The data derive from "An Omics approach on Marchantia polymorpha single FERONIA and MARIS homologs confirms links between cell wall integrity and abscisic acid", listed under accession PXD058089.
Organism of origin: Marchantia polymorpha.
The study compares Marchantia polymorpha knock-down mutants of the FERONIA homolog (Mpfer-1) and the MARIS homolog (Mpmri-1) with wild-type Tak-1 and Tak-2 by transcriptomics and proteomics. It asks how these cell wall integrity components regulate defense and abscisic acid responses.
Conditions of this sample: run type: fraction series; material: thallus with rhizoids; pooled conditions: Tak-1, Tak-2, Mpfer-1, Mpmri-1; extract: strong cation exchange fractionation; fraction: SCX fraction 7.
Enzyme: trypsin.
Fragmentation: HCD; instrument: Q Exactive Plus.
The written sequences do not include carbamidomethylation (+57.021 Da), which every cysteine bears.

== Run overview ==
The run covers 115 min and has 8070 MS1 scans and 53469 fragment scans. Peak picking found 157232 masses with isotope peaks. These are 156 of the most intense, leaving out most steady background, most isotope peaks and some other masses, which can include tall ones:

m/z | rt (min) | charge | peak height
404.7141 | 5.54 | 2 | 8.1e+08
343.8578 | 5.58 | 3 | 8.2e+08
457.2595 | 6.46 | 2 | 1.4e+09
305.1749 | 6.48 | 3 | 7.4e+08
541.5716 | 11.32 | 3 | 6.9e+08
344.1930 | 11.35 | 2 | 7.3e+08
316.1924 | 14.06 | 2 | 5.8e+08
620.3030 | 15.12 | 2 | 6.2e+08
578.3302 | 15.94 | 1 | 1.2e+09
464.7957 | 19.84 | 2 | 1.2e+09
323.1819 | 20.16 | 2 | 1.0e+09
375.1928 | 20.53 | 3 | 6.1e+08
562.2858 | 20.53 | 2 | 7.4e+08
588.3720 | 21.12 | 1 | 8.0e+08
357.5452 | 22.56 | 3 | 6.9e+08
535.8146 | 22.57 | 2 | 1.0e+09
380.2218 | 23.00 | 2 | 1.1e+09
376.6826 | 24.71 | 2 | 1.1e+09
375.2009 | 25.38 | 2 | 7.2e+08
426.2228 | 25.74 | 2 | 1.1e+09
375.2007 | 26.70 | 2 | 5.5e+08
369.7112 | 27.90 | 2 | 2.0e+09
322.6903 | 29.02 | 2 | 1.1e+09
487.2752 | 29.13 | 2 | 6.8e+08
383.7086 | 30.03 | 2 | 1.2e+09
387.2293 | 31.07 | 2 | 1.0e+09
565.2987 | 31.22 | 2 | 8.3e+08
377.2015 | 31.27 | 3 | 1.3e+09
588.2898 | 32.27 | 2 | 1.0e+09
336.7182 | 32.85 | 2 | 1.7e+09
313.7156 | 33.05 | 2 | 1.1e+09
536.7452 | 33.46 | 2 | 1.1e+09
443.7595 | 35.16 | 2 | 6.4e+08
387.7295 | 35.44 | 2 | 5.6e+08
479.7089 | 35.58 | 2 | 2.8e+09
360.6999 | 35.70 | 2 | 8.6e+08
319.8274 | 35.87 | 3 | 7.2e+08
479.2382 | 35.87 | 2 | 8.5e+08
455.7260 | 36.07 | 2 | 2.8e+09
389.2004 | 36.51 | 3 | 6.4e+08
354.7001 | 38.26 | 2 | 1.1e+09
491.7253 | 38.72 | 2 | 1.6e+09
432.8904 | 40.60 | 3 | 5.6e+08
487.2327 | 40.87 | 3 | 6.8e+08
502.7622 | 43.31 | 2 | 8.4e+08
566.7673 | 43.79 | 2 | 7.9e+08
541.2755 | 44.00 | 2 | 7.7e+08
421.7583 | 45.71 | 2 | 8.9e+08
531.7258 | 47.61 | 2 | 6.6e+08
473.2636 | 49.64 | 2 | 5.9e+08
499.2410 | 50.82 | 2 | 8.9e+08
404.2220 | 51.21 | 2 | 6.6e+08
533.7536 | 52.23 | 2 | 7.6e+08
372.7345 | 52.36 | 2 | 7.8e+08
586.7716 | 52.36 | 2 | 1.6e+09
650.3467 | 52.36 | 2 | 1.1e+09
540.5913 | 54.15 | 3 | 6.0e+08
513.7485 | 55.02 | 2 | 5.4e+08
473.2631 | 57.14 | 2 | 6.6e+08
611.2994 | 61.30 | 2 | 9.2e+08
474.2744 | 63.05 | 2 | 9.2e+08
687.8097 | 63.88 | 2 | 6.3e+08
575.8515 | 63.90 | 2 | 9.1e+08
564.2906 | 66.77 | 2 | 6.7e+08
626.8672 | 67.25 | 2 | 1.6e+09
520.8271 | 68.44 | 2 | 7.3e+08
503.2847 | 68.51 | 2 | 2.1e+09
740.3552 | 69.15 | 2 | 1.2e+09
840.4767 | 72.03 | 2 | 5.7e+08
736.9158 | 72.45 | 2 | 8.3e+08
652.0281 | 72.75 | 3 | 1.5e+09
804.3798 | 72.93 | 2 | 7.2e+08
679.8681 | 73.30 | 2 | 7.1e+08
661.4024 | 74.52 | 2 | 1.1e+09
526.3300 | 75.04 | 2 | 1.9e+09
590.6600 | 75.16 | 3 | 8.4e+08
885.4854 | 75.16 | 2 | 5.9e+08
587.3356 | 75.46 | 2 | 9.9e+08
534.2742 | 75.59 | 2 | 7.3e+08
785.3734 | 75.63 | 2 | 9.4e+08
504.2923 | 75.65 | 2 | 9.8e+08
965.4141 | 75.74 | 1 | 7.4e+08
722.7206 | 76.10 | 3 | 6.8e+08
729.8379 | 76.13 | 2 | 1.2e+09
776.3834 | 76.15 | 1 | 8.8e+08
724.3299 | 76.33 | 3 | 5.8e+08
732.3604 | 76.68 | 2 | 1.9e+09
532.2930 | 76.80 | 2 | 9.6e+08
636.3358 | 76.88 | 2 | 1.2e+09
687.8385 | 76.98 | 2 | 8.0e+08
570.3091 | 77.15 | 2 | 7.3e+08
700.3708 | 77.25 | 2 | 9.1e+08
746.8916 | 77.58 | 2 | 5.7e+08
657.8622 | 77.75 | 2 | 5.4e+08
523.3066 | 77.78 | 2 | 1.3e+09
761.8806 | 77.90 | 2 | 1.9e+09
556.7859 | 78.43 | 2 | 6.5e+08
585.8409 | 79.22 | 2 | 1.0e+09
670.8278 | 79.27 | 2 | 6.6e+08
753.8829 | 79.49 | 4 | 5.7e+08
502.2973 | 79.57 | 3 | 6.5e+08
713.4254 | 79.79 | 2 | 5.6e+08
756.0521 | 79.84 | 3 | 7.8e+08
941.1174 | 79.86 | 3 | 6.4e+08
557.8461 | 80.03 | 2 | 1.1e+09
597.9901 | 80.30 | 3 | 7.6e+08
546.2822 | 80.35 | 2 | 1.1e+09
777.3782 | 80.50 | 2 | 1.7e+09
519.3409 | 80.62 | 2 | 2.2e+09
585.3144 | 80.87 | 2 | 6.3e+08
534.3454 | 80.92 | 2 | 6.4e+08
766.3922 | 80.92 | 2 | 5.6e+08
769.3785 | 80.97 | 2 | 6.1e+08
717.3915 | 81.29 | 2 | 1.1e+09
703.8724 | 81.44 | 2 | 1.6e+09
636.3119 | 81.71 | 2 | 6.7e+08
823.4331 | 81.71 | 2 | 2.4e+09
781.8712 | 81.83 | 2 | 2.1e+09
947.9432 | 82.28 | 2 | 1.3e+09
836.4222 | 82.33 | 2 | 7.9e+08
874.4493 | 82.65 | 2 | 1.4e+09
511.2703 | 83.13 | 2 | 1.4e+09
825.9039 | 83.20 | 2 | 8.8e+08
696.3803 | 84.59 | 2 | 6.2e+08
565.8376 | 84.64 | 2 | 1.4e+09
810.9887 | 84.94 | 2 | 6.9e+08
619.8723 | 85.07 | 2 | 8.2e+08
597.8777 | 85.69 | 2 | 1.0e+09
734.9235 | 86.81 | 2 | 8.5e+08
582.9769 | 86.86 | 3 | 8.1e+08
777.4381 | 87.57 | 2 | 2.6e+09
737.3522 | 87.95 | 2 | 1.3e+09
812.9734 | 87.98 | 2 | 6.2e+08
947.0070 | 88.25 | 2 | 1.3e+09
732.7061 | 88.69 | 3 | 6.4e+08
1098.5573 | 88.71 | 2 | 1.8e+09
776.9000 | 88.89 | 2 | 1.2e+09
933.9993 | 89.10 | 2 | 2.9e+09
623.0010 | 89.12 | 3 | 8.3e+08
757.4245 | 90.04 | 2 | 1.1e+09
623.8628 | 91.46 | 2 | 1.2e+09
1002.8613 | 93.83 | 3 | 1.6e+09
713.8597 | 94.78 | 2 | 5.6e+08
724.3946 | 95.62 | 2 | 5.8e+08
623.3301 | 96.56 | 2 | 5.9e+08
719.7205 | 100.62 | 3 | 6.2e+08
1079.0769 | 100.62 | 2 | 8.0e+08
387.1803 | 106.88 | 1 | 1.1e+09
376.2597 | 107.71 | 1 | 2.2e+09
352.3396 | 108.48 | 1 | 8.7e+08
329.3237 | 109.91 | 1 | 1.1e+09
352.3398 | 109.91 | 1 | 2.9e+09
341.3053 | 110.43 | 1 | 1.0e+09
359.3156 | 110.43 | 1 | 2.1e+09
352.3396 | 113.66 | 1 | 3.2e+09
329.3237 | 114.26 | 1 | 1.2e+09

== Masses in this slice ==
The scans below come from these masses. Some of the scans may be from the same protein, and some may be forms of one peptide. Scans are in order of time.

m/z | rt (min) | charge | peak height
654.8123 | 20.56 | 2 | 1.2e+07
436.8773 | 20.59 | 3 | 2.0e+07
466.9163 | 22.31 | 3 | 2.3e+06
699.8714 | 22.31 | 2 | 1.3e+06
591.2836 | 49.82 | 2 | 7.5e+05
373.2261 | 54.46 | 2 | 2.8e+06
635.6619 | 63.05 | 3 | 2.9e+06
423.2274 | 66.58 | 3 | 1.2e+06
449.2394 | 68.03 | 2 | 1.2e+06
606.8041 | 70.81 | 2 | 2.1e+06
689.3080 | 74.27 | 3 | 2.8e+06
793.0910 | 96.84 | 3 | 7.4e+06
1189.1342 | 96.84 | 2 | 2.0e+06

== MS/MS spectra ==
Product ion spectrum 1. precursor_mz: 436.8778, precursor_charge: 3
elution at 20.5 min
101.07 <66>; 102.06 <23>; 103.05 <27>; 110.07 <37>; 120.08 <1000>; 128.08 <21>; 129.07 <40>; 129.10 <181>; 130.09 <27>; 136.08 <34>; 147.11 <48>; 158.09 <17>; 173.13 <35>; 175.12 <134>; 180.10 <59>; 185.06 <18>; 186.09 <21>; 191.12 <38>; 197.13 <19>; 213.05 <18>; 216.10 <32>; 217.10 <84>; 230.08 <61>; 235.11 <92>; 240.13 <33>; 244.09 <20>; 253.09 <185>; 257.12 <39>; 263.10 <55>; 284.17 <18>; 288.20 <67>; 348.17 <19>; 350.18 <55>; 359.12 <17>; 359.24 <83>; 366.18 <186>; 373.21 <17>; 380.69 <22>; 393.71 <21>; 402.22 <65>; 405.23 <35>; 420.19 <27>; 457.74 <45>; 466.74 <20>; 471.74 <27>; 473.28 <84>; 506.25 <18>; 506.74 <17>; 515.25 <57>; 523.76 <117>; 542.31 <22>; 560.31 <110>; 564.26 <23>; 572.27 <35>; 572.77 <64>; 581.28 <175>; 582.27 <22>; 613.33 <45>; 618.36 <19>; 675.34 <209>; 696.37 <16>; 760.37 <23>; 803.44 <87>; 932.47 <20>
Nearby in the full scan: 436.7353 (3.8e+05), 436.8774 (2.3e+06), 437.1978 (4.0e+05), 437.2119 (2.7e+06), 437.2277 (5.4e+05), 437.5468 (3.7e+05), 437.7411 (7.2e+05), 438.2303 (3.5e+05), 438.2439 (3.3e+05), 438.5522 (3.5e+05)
Interpreted peaks:
y1	175.12
y2	288.20
y3	359.24
y4	473.28
y5	560.31
y6	675.34
y7	803.44
y7++	402.22
y8	932.47
y8++	466.74
y9++	523.76
y10++	581.28
b2	263.10
y1-NH3	158.09
y5-H2O	542.31
y7-NH3++	393.71
y8-H2O++	457.74
y9-NH3++	515.25
y10-H2O++	572.27
y10-NH3++	572.77
a2	235.11
internal-NA	186.09
internal-NE-CO	216.10
internal-DN	230.08
internal-NE	244.09
internal-DNE	359.12
imm E	102.06
imm F	120.08
Leading candidate: FDNEKDSNAIR
Reliability: 99%

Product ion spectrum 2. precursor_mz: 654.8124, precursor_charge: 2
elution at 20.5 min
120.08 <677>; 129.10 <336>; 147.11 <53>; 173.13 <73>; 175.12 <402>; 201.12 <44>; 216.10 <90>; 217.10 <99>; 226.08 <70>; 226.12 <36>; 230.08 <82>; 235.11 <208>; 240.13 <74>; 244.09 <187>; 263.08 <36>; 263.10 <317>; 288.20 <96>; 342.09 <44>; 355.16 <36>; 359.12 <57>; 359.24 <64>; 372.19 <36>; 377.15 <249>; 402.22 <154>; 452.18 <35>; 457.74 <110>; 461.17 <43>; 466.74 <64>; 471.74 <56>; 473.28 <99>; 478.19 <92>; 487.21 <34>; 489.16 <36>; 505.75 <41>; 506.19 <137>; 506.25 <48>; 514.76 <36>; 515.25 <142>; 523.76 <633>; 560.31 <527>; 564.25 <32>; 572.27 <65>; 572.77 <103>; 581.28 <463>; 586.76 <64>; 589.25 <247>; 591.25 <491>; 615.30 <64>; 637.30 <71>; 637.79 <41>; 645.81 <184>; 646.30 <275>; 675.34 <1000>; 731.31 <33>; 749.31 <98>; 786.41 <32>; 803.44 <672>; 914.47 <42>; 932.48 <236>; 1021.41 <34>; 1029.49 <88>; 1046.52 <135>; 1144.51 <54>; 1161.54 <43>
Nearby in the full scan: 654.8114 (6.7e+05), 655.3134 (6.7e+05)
The same neutral mass as scan 1, in a different charge state and at about the same time. Shared peaks include scan 1's y5, y6, y7, y7++, y8, y8++, y9++ and y10++.
Interpreted peaks:
y1	175.12
y2	288.20
y3	359.24
y4	473.28
y5	560.31
y6	675.34
y7	803.44
y7++	402.22
y8	932.48
y8++	466.74
y9	1046.52
y9++	523.76
y10	1161.54
y10++	581.28
b2	263.10
b3	377.15
b4	506.19
b6	749.31
b9	1021.41
y7-NH3	786.41
y8-H2O	914.47
y8-H2O++	457.74
y9-NH3	1029.49
y9-H2O++	514.76
y9-NH3++	515.25
y10-H2O++	572.27
y10-NH3++	572.77
b4-NH3	489.16
a2	235.11
a4	478.19
precursor-H2O++	645.81
precursor-NH3++	646.30
internal-NE-CO	216.10
internal-NE-H2O	226.08
internal-DN	230.08
internal-NE	244.09
internal-NEK	372.19
imm F	120.08
Leading candidate: FDNEKDSNAIR
Reliability: 99%

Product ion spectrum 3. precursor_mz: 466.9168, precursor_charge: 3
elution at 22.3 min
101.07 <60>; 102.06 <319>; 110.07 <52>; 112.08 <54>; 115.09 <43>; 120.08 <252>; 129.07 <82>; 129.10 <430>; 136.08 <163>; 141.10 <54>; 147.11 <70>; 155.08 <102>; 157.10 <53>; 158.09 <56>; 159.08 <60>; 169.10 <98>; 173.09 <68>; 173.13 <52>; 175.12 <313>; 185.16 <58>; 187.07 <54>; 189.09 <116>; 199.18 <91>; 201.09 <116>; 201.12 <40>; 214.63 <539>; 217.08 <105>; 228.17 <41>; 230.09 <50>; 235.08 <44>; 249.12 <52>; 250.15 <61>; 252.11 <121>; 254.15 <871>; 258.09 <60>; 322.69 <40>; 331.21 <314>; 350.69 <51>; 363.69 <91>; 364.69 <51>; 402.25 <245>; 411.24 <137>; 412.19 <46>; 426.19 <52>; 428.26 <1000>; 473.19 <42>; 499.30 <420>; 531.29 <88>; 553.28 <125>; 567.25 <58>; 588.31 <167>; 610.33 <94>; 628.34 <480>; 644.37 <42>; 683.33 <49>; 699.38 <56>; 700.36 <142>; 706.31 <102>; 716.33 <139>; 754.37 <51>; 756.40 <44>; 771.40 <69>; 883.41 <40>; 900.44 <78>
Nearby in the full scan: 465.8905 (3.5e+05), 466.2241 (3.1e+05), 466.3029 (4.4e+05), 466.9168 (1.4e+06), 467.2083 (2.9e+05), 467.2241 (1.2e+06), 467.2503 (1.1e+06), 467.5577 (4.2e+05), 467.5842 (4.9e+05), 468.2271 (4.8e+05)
Interpreted peaks:
y1	175.12
y3	331.21
y4	428.26
y4++	214.63
y5	499.30
y5++	250.15
y6	628.34
y7	699.38
y8	756.40
b2	228.17
b7	700.36
b7++	350.69
b8	771.40
b9	900.44
y1-NH3	158.09
y4-NH3	411.24
y6-H2O	610.33
b3-H2O++	141.10
b8-NH3	754.37
b9-NH3	883.41
internal-GA-CO	101.07
internal-GA	129.07
internal-GV-CO	129.10
internal-PG	155.08
internal-GV	157.10
internal-AP	169.10
internal-AE-CO	173.09
internal-AE	201.09
internal-PGV	254.15
imm E	102.06
Leading candidate: VKAETNGAEAPGVR
Reliability: 98%
Looks chimeric with: NHSLDSGTGEAGVR, 3+, precursor 467.22. Ions: b2 252.11, y4 402.25, y5 531.29, b5 567.25, y6 588.31

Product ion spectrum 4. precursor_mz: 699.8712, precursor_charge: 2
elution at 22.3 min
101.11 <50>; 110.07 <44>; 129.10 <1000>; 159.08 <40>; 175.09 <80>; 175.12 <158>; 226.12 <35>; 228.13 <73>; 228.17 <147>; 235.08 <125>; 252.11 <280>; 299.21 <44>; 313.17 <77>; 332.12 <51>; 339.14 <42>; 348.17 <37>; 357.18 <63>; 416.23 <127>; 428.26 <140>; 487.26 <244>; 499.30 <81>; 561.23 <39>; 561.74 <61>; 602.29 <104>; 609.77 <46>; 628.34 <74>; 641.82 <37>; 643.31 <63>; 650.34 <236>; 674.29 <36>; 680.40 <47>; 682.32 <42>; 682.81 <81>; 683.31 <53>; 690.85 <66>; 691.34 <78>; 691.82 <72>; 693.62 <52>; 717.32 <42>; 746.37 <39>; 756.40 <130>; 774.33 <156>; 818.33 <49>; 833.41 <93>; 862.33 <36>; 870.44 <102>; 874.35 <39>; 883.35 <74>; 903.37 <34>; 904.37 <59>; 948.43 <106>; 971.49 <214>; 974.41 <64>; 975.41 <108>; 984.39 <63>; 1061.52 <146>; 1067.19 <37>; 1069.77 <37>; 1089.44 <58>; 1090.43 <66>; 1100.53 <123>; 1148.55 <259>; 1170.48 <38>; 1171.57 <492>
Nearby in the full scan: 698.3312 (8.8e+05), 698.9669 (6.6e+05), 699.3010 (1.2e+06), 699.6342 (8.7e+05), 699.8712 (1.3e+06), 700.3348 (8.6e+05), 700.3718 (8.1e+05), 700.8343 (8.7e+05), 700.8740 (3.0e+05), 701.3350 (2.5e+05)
Same neutral mass as scan 3, in a different charge state and at about the same time. The peaks in common include scan 3's b2, y1, y4, y5, y6 and y8.
Interpreted peaks:
y1	175.12
y4	428.26
y5	499.30
y6	628.34
y8	756.40
y9	870.44
y11	1100.53
y12	1171.57
y13++	650.34
b2	228.17
b3	299.21
y13-NH3++	641.82
internal-APG	226.12
imm K	101.11
Leading candidate: VKAETNGAEAPGVR
Reliability: 99%
Looks chimeric with: NHSLDSGTGEAGVR, 2+, precursor 700.33. Ions: b2 252.11, b3 339.14, y9 833.41, y10 948.43, y11 1061.52, y12 1148.55

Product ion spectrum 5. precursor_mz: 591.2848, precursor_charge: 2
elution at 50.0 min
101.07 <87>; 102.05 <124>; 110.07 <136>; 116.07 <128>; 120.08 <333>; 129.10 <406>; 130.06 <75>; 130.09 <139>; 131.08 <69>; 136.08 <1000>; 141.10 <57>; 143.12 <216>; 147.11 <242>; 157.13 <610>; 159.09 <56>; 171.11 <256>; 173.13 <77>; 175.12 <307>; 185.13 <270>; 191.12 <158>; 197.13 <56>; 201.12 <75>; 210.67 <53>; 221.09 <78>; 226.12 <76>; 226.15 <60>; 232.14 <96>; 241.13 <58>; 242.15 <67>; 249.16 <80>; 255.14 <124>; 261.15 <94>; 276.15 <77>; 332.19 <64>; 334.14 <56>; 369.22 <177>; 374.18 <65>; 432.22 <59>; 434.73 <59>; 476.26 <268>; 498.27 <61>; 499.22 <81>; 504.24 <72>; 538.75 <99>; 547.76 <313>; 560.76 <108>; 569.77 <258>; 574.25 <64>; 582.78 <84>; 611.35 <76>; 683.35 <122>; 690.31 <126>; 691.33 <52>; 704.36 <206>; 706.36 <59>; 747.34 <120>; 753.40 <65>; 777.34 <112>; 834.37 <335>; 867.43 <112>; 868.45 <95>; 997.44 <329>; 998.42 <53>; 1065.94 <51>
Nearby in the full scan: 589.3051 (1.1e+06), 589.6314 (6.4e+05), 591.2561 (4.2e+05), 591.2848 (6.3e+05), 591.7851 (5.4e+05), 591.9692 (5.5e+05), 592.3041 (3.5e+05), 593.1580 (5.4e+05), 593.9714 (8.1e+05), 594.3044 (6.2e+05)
Interpreted peaks:
y1	147.11
y2	261.15
y4	504.24
y5	690.31
y6	777.34
y7	834.37
y8	997.44
y8++	499.22
b2	185.13
y1-H2O	129.10
y1-NH3	130.09
a2	157.13
precursor-NH3++	582.78
imm E	102.05
imm Y	136.08
imm W	159.09
Leading candidate: ALYGSWNENK
Reliability: 99%

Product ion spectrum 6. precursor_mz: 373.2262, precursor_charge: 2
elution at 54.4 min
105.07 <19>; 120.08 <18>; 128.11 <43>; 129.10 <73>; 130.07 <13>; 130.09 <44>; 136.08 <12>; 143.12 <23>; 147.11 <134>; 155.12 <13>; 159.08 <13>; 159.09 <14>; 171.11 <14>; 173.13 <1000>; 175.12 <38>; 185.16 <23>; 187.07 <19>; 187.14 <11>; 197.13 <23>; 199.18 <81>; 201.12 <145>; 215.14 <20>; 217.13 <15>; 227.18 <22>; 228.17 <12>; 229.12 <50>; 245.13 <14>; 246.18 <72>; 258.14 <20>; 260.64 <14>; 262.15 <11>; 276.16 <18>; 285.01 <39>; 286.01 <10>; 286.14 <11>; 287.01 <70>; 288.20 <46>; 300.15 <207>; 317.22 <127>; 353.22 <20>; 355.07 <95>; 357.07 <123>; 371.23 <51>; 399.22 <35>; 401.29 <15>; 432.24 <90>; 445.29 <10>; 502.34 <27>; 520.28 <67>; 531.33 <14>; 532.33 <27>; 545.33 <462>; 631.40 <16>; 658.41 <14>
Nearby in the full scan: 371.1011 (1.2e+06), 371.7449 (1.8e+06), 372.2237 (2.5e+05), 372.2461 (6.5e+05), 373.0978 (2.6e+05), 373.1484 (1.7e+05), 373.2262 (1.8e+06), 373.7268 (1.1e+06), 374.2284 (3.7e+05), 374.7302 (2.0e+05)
Interpreted peaks:
y1	147.11
y2	246.18
y3	317.22
y4	432.24
y5	545.33
y6	658.41
b2	201.12
y1-H2O	129.10
y1-NH3	130.09
y2-H2O	228.17
a2	173.13
internal-AV-CO	143.12
internal-DA-CO	159.08
internal-AV	171.11
internal-DA	187.07
internal-IL-CO	199.18
internal-IL	227.18
internal-LD	229.12
internal-DAV	286.14
internal-LDA	300.15
internal-LDAV	399.22
Leading candidate: SILDAVK
Reliability: 65%
Other candidates: SLLDAVK, probability 35%
The I/L forms fit the peaks equally well.

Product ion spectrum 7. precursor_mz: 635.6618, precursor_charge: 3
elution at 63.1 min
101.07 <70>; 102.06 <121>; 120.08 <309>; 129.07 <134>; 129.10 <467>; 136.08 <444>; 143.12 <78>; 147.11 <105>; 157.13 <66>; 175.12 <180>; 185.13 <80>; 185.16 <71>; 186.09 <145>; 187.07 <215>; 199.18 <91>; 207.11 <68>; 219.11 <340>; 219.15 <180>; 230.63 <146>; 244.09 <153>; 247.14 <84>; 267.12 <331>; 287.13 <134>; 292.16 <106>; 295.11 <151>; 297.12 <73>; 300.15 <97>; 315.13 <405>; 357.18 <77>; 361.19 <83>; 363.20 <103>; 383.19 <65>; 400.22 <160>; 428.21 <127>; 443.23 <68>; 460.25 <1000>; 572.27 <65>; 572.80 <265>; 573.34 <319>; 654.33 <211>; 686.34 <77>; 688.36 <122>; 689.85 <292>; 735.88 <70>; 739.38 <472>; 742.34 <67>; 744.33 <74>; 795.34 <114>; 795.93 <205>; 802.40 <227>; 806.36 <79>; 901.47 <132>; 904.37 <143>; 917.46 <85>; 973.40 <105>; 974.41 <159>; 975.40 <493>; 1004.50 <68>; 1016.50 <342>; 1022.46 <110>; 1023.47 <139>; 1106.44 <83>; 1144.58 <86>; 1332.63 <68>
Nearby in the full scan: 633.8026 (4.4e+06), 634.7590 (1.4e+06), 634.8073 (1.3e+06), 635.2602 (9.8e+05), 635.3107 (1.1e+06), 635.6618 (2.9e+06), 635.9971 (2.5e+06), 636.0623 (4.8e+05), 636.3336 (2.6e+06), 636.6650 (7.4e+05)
Interpreted peaks:
y1	175.12
y3	363.20
y4	460.25
y4++	230.63
y5	573.34
y6	688.36
y7	802.40
y8	901.47
y9	1016.50
y10	1144.58
y10++	572.80
y11++	654.33
y12++	689.85
y13++	739.38
y14++	795.93
y17++	917.46
b2	129.07
b3	186.09
b4	315.13
b5	428.21
b10	1004.50
b13	1332.63
y4-NH3	443.23
b4-H2O	297.12
a2	101.07
a4	287.13
a5	400.22
internal-GE	187.07
internal-GGE	244.09
internal-YK	292.16
internal-GEI	300.15
internal-GGEI	357.18
imm E	102.06
imm Y	136.08
Leading candidate: AGGEIVAYKDVNDIPTSR
Reliability: 99%

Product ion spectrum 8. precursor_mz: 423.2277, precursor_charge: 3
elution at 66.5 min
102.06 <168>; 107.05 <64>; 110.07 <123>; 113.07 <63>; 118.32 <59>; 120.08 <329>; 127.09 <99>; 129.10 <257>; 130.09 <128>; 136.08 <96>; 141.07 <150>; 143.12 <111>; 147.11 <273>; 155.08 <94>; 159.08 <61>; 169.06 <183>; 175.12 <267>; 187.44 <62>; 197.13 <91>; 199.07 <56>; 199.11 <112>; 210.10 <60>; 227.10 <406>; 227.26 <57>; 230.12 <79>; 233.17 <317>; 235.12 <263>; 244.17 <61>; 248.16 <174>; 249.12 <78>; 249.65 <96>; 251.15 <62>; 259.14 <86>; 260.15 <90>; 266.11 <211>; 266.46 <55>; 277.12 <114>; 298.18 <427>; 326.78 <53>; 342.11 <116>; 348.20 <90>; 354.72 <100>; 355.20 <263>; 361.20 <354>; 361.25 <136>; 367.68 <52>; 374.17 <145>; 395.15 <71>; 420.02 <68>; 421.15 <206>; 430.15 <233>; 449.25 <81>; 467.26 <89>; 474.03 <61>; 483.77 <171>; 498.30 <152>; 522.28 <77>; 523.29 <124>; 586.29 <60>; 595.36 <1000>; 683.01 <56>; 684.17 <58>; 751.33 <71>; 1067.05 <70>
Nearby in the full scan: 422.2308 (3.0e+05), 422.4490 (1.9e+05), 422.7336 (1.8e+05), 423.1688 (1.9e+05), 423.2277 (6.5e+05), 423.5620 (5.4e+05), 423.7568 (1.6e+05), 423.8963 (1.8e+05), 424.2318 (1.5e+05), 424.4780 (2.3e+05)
Interpreted peaks:
y1	147.11
y2	248.16
y3	361.25
y4	498.30
y4++	249.65
y5	595.36
y5++	298.18
y6++	354.72
y9+++	361.20
y1-H2O	129.10
y1-NH3	130.09
y8-H2O++	483.77
b2-H2O	169.06
b3-H2O	266.11
b4-H2O	395.15
a1	102.06
a2	159.08
internal-GP-CO	127.09
internal-GP	155.08
internal-PE-CO	199.11
internal-PE	227.10
internal-PH	235.12
internal-EF-CO	249.12
internal-HL	251.15
internal-EF	277.12
internal-IPH	348.20
internal-PEF	374.17
internal-PHLT	449.25
imm H	110.07
imm F	120.08
Leading candidate: EGPEFIPHLTK
Reliability: 99%

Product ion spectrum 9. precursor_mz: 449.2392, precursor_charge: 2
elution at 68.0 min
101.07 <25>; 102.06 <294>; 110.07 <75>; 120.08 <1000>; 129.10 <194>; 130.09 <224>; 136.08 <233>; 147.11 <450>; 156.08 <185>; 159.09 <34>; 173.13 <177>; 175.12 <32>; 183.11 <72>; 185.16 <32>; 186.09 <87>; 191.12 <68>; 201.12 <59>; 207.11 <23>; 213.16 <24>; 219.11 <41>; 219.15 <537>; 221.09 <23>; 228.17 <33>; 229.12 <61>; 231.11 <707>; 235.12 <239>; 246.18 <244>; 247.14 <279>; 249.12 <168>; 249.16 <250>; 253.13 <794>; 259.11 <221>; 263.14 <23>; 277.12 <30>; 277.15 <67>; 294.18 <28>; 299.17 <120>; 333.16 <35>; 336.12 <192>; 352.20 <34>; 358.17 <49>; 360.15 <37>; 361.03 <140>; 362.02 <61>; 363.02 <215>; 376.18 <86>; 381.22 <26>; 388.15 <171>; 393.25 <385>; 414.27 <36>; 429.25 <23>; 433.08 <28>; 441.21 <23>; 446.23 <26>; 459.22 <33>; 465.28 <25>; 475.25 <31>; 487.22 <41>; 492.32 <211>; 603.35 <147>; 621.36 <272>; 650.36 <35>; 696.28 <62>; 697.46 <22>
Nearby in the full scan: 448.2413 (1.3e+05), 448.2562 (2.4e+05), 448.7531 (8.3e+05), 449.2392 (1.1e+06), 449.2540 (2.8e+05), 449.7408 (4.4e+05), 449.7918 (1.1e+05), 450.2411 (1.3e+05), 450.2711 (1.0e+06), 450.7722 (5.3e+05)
Interpreted peaks:
y1	147.11
y2	246.18
y3	393.25
y4	492.32
y5	621.36
b2	277.12
y1-H2O	129.10
y1-NH3	130.09
y2-H2O	228.17
y5-H2O	603.35
b2-H2O	259.11
b3-H2O	388.15
b4-H2O	487.22
a1	102.06
a2	249.12
internal-EV-CO	201.12
internal-VF-CO	219.15
internal-EV	229.12
internal-VF	247.14
internal-FEV-H2O	358.17
internal-FEV	376.18
internal-EVFV	475.25
imm F	120.08
Leading candidate: EFEVFVK
Reliability: 90%

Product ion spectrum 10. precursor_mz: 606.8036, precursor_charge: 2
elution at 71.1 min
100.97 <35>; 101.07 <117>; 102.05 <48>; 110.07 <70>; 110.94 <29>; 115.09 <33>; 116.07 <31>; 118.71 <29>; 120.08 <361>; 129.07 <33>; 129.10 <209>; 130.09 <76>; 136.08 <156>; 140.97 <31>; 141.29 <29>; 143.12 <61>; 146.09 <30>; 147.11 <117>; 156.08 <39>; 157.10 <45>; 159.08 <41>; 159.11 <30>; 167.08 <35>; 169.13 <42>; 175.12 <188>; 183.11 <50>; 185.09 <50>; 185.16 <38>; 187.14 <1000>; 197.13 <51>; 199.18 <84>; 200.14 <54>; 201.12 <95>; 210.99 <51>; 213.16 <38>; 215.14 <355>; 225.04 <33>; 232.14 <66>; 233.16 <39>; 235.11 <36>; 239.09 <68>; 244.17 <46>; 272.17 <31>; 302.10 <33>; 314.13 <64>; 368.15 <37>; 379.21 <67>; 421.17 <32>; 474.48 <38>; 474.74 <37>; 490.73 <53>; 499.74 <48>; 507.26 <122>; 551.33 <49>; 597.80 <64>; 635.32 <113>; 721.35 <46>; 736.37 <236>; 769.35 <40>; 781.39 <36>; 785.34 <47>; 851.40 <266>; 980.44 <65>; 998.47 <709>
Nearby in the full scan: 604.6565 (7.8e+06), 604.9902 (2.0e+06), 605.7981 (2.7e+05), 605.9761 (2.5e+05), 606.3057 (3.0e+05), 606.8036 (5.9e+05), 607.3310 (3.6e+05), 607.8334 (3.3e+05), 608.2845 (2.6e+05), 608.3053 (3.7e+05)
Interpreted peaks:
y1	175.12
y2	232.14
y3	379.21
y4	507.26
y5	635.32
y6	736.37
y7	851.40
y8	998.47
y8++	499.74
b2	215.14
y8-H2O++	490.73
b2-H2O	197.13
a2	187.14
precursor-H2O++	597.80
imm Q	101.07
imm F	120.08
Leading candidate: TLFDTQQFGR
Reliability: 99%

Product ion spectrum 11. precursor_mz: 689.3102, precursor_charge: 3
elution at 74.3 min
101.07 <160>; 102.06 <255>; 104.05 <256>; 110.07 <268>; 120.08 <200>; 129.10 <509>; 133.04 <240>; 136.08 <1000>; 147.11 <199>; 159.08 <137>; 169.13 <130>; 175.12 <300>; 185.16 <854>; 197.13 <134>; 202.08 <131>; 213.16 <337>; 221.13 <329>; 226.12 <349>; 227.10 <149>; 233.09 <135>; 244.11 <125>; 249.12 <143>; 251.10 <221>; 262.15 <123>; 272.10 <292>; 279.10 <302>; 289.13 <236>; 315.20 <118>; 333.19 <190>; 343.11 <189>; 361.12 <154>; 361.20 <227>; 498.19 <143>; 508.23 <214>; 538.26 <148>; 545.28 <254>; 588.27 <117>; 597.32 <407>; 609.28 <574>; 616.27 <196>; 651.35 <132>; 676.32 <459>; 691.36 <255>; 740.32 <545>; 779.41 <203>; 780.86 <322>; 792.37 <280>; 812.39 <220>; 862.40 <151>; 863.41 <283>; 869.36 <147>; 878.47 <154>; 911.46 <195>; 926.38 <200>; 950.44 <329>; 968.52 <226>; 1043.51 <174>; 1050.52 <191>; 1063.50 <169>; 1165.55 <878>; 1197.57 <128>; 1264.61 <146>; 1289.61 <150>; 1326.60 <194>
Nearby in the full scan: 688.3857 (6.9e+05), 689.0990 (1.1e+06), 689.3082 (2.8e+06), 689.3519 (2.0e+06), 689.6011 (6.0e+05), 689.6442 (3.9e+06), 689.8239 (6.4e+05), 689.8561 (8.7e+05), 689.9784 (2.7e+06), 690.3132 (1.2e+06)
Interpreted peaks:
y1	175.12
y2	361.20
y3	508.23
y4	609.28
y5	740.32
y6	869.36
y7	926.38
b2	279.10
b5	616.27
b7	812.39
b8	911.46
b12	1326.60
y4-CH4SO	545.28
y5-CH4SO	676.32
a2	251.10
imm E	102.06
imm M	104.05
imm H	110.07
imm Y	136.08
Leading candidate: YDVTHPVVNDGEMTM(ox)WR
Reliability: 99%

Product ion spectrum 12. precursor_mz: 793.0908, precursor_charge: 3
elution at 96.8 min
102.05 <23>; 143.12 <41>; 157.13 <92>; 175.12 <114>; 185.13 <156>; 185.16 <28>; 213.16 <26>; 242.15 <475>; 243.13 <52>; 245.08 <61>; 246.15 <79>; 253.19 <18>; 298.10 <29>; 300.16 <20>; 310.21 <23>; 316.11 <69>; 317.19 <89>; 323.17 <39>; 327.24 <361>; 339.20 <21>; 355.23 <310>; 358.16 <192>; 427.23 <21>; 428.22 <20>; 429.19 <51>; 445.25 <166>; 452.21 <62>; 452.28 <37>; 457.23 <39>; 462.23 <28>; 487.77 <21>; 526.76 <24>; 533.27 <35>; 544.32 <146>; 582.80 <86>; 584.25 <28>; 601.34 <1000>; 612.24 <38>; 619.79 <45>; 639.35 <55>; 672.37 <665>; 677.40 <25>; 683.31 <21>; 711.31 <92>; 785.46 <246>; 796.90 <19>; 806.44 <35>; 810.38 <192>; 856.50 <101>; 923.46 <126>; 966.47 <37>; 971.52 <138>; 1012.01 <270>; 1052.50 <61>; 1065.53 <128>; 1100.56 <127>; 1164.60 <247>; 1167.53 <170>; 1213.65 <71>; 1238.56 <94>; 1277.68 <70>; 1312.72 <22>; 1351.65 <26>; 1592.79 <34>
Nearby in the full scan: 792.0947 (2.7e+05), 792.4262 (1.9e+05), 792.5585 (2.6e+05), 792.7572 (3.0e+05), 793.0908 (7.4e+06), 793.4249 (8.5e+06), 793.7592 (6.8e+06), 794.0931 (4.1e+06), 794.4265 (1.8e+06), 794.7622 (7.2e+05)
Interpreted peaks:
y1	175.12
y2	246.15
y3	317.19
y4	445.25
y5	544.32
y6	601.34
y7	672.37
y8	785.46
y9	856.50
y10	971.52
y11	1100.56
y12	1213.65
y13	1312.72
y19++	1012.01
b2	185.13
b3	242.15
b4	355.23
b5	452.28
b7	677.40
b8	806.44
b9	966.47
b10	1065.53
b11	1164.60
b12	1277.68
b15	1592.79
y4-NH3	428.22
a2	157.13
a4	327.24
internal-VI-CO	185.16
internal-VI	213.16
internal-IE	243.13
internal-ED	245.08
internal-EDA-H2O	298.10
internal-DAL	300.16
internal-EDA	316.11
internal-PPQ	323.17
internal-IED	358.16
internal-IEDA	429.19
internal-PPQE	452.21
internal-VIED	457.23
internal-PPQEC	612.24
internal-PPQECV	711.31
imm E	102.05
Leading candidate: ALGLPPQECVVIEDALAGVQAAR
Reliability: 99%

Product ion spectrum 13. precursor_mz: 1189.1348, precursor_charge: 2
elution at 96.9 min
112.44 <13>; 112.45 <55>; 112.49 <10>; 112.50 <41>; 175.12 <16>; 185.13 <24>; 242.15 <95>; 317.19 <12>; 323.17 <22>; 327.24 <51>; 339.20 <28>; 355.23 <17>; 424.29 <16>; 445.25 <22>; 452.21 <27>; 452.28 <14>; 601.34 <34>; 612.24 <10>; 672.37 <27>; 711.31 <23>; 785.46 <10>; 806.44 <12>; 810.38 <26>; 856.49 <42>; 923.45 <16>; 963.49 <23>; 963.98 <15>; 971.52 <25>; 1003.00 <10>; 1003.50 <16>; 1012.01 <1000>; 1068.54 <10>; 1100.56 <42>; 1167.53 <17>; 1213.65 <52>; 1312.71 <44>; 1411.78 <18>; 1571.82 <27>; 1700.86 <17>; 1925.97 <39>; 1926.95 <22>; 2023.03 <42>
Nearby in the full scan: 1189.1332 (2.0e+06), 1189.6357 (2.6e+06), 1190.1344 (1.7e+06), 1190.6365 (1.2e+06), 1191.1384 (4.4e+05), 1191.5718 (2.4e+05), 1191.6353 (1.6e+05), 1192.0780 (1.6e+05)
The same neutral mass as scan 12, at another charge and at about the same time. Shared peaks include scan 12's y7, y8, y9, y10, y11, y12, y13 and y19++.
Interpreted peaks:
y1	175.12
y3	317.19
y4	445.25
y6	601.34
y7	672.37
y8	785.46
y9	856.49
y10	971.52
y11	1100.56
y12	1213.65
y13	1312.71
y14	1411.78
y15	1571.82
y16	1700.86
y18	1925.97
y18++	963.49
y19	2023.03
y19++	1012.01
b2	185.13
b3	242.15
b4	355.23
b5	452.28
b8	806.44
y19-H2O++	1003.00
y19-NH3++	1003.50
a4	327.24
a5	424.29
internal-PPQ	323.17
internal-PPQE	452.21
internal-PPQECV	711.31
Leading candidate: ALGLPPQECVVIEDALAGVQAAR
Reliability: 99%

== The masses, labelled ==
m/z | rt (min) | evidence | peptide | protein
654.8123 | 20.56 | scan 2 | FDNEKDSNAIR | Thioredoxin domain-containing protein (A0A176WJR9)
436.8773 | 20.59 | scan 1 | FDNEKDSNAIR | Thioredoxin domain-containing protein (A0A176WJR9)
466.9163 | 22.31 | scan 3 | VKAETNGAEAPGVR | FACT complex subunit (A0A176VWB1)
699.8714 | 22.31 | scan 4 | VKAETNGAEAPGVR | FACT complex subunit (A0A176VWB1)
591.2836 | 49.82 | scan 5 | ALYGSWNENK | FACT complex subunit (A0A176VWB1)
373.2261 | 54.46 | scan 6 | SILDAVK (I or L uncertain) | FACT complex subunit (A0A176VWB1)
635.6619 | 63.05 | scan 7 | AGGEIVAYKDVNDIPTSR | FACT complex subunit (A0A176VWB1)
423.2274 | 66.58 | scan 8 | EGPEFIPHLTK | FACT complex subunit (A0A176VWB1)
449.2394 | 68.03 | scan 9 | EFEVFVK | FACT complex subunit (A0A176VWB1)
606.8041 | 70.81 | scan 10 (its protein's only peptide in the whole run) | TLFDTQQFGR | rhamnogalacturonan endolyase (A0A176VNS8) (rests on one peptide)
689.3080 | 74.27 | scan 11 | YDVTHPVVNDGEMTM(ox)WR | Thioredoxin domain-containing protein (A0A176WJR9)
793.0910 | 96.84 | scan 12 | ALGLPPQECVVIEDALAGVQAAR | Thioredoxin domain-containing protein (A0A176WJR9)
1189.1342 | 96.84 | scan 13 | ALGLPPQECVVIEDALAGVQAAR | Thioredoxin domain-containing protein (A0A176WJR9)

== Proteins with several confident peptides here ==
- Scans 1, 2, 11, 12 and 13: 3 peptides of Thioredoxin domain-containing protein (AXG93_3218s1080, A0A176WJR9). These scans cover residues 241-263, 516-526 and 532-548 of its 1108 residues.
- Scans 3, 4, 5, 6, 7, 8 and 9: 6 peptides of FACT complex subunit (AXG93_522s1060, A0A176VWB1). These scans cover residues 87-96, 189-195, 410-420, 522-535, 587-604 and 851-857 of its 1120 residues.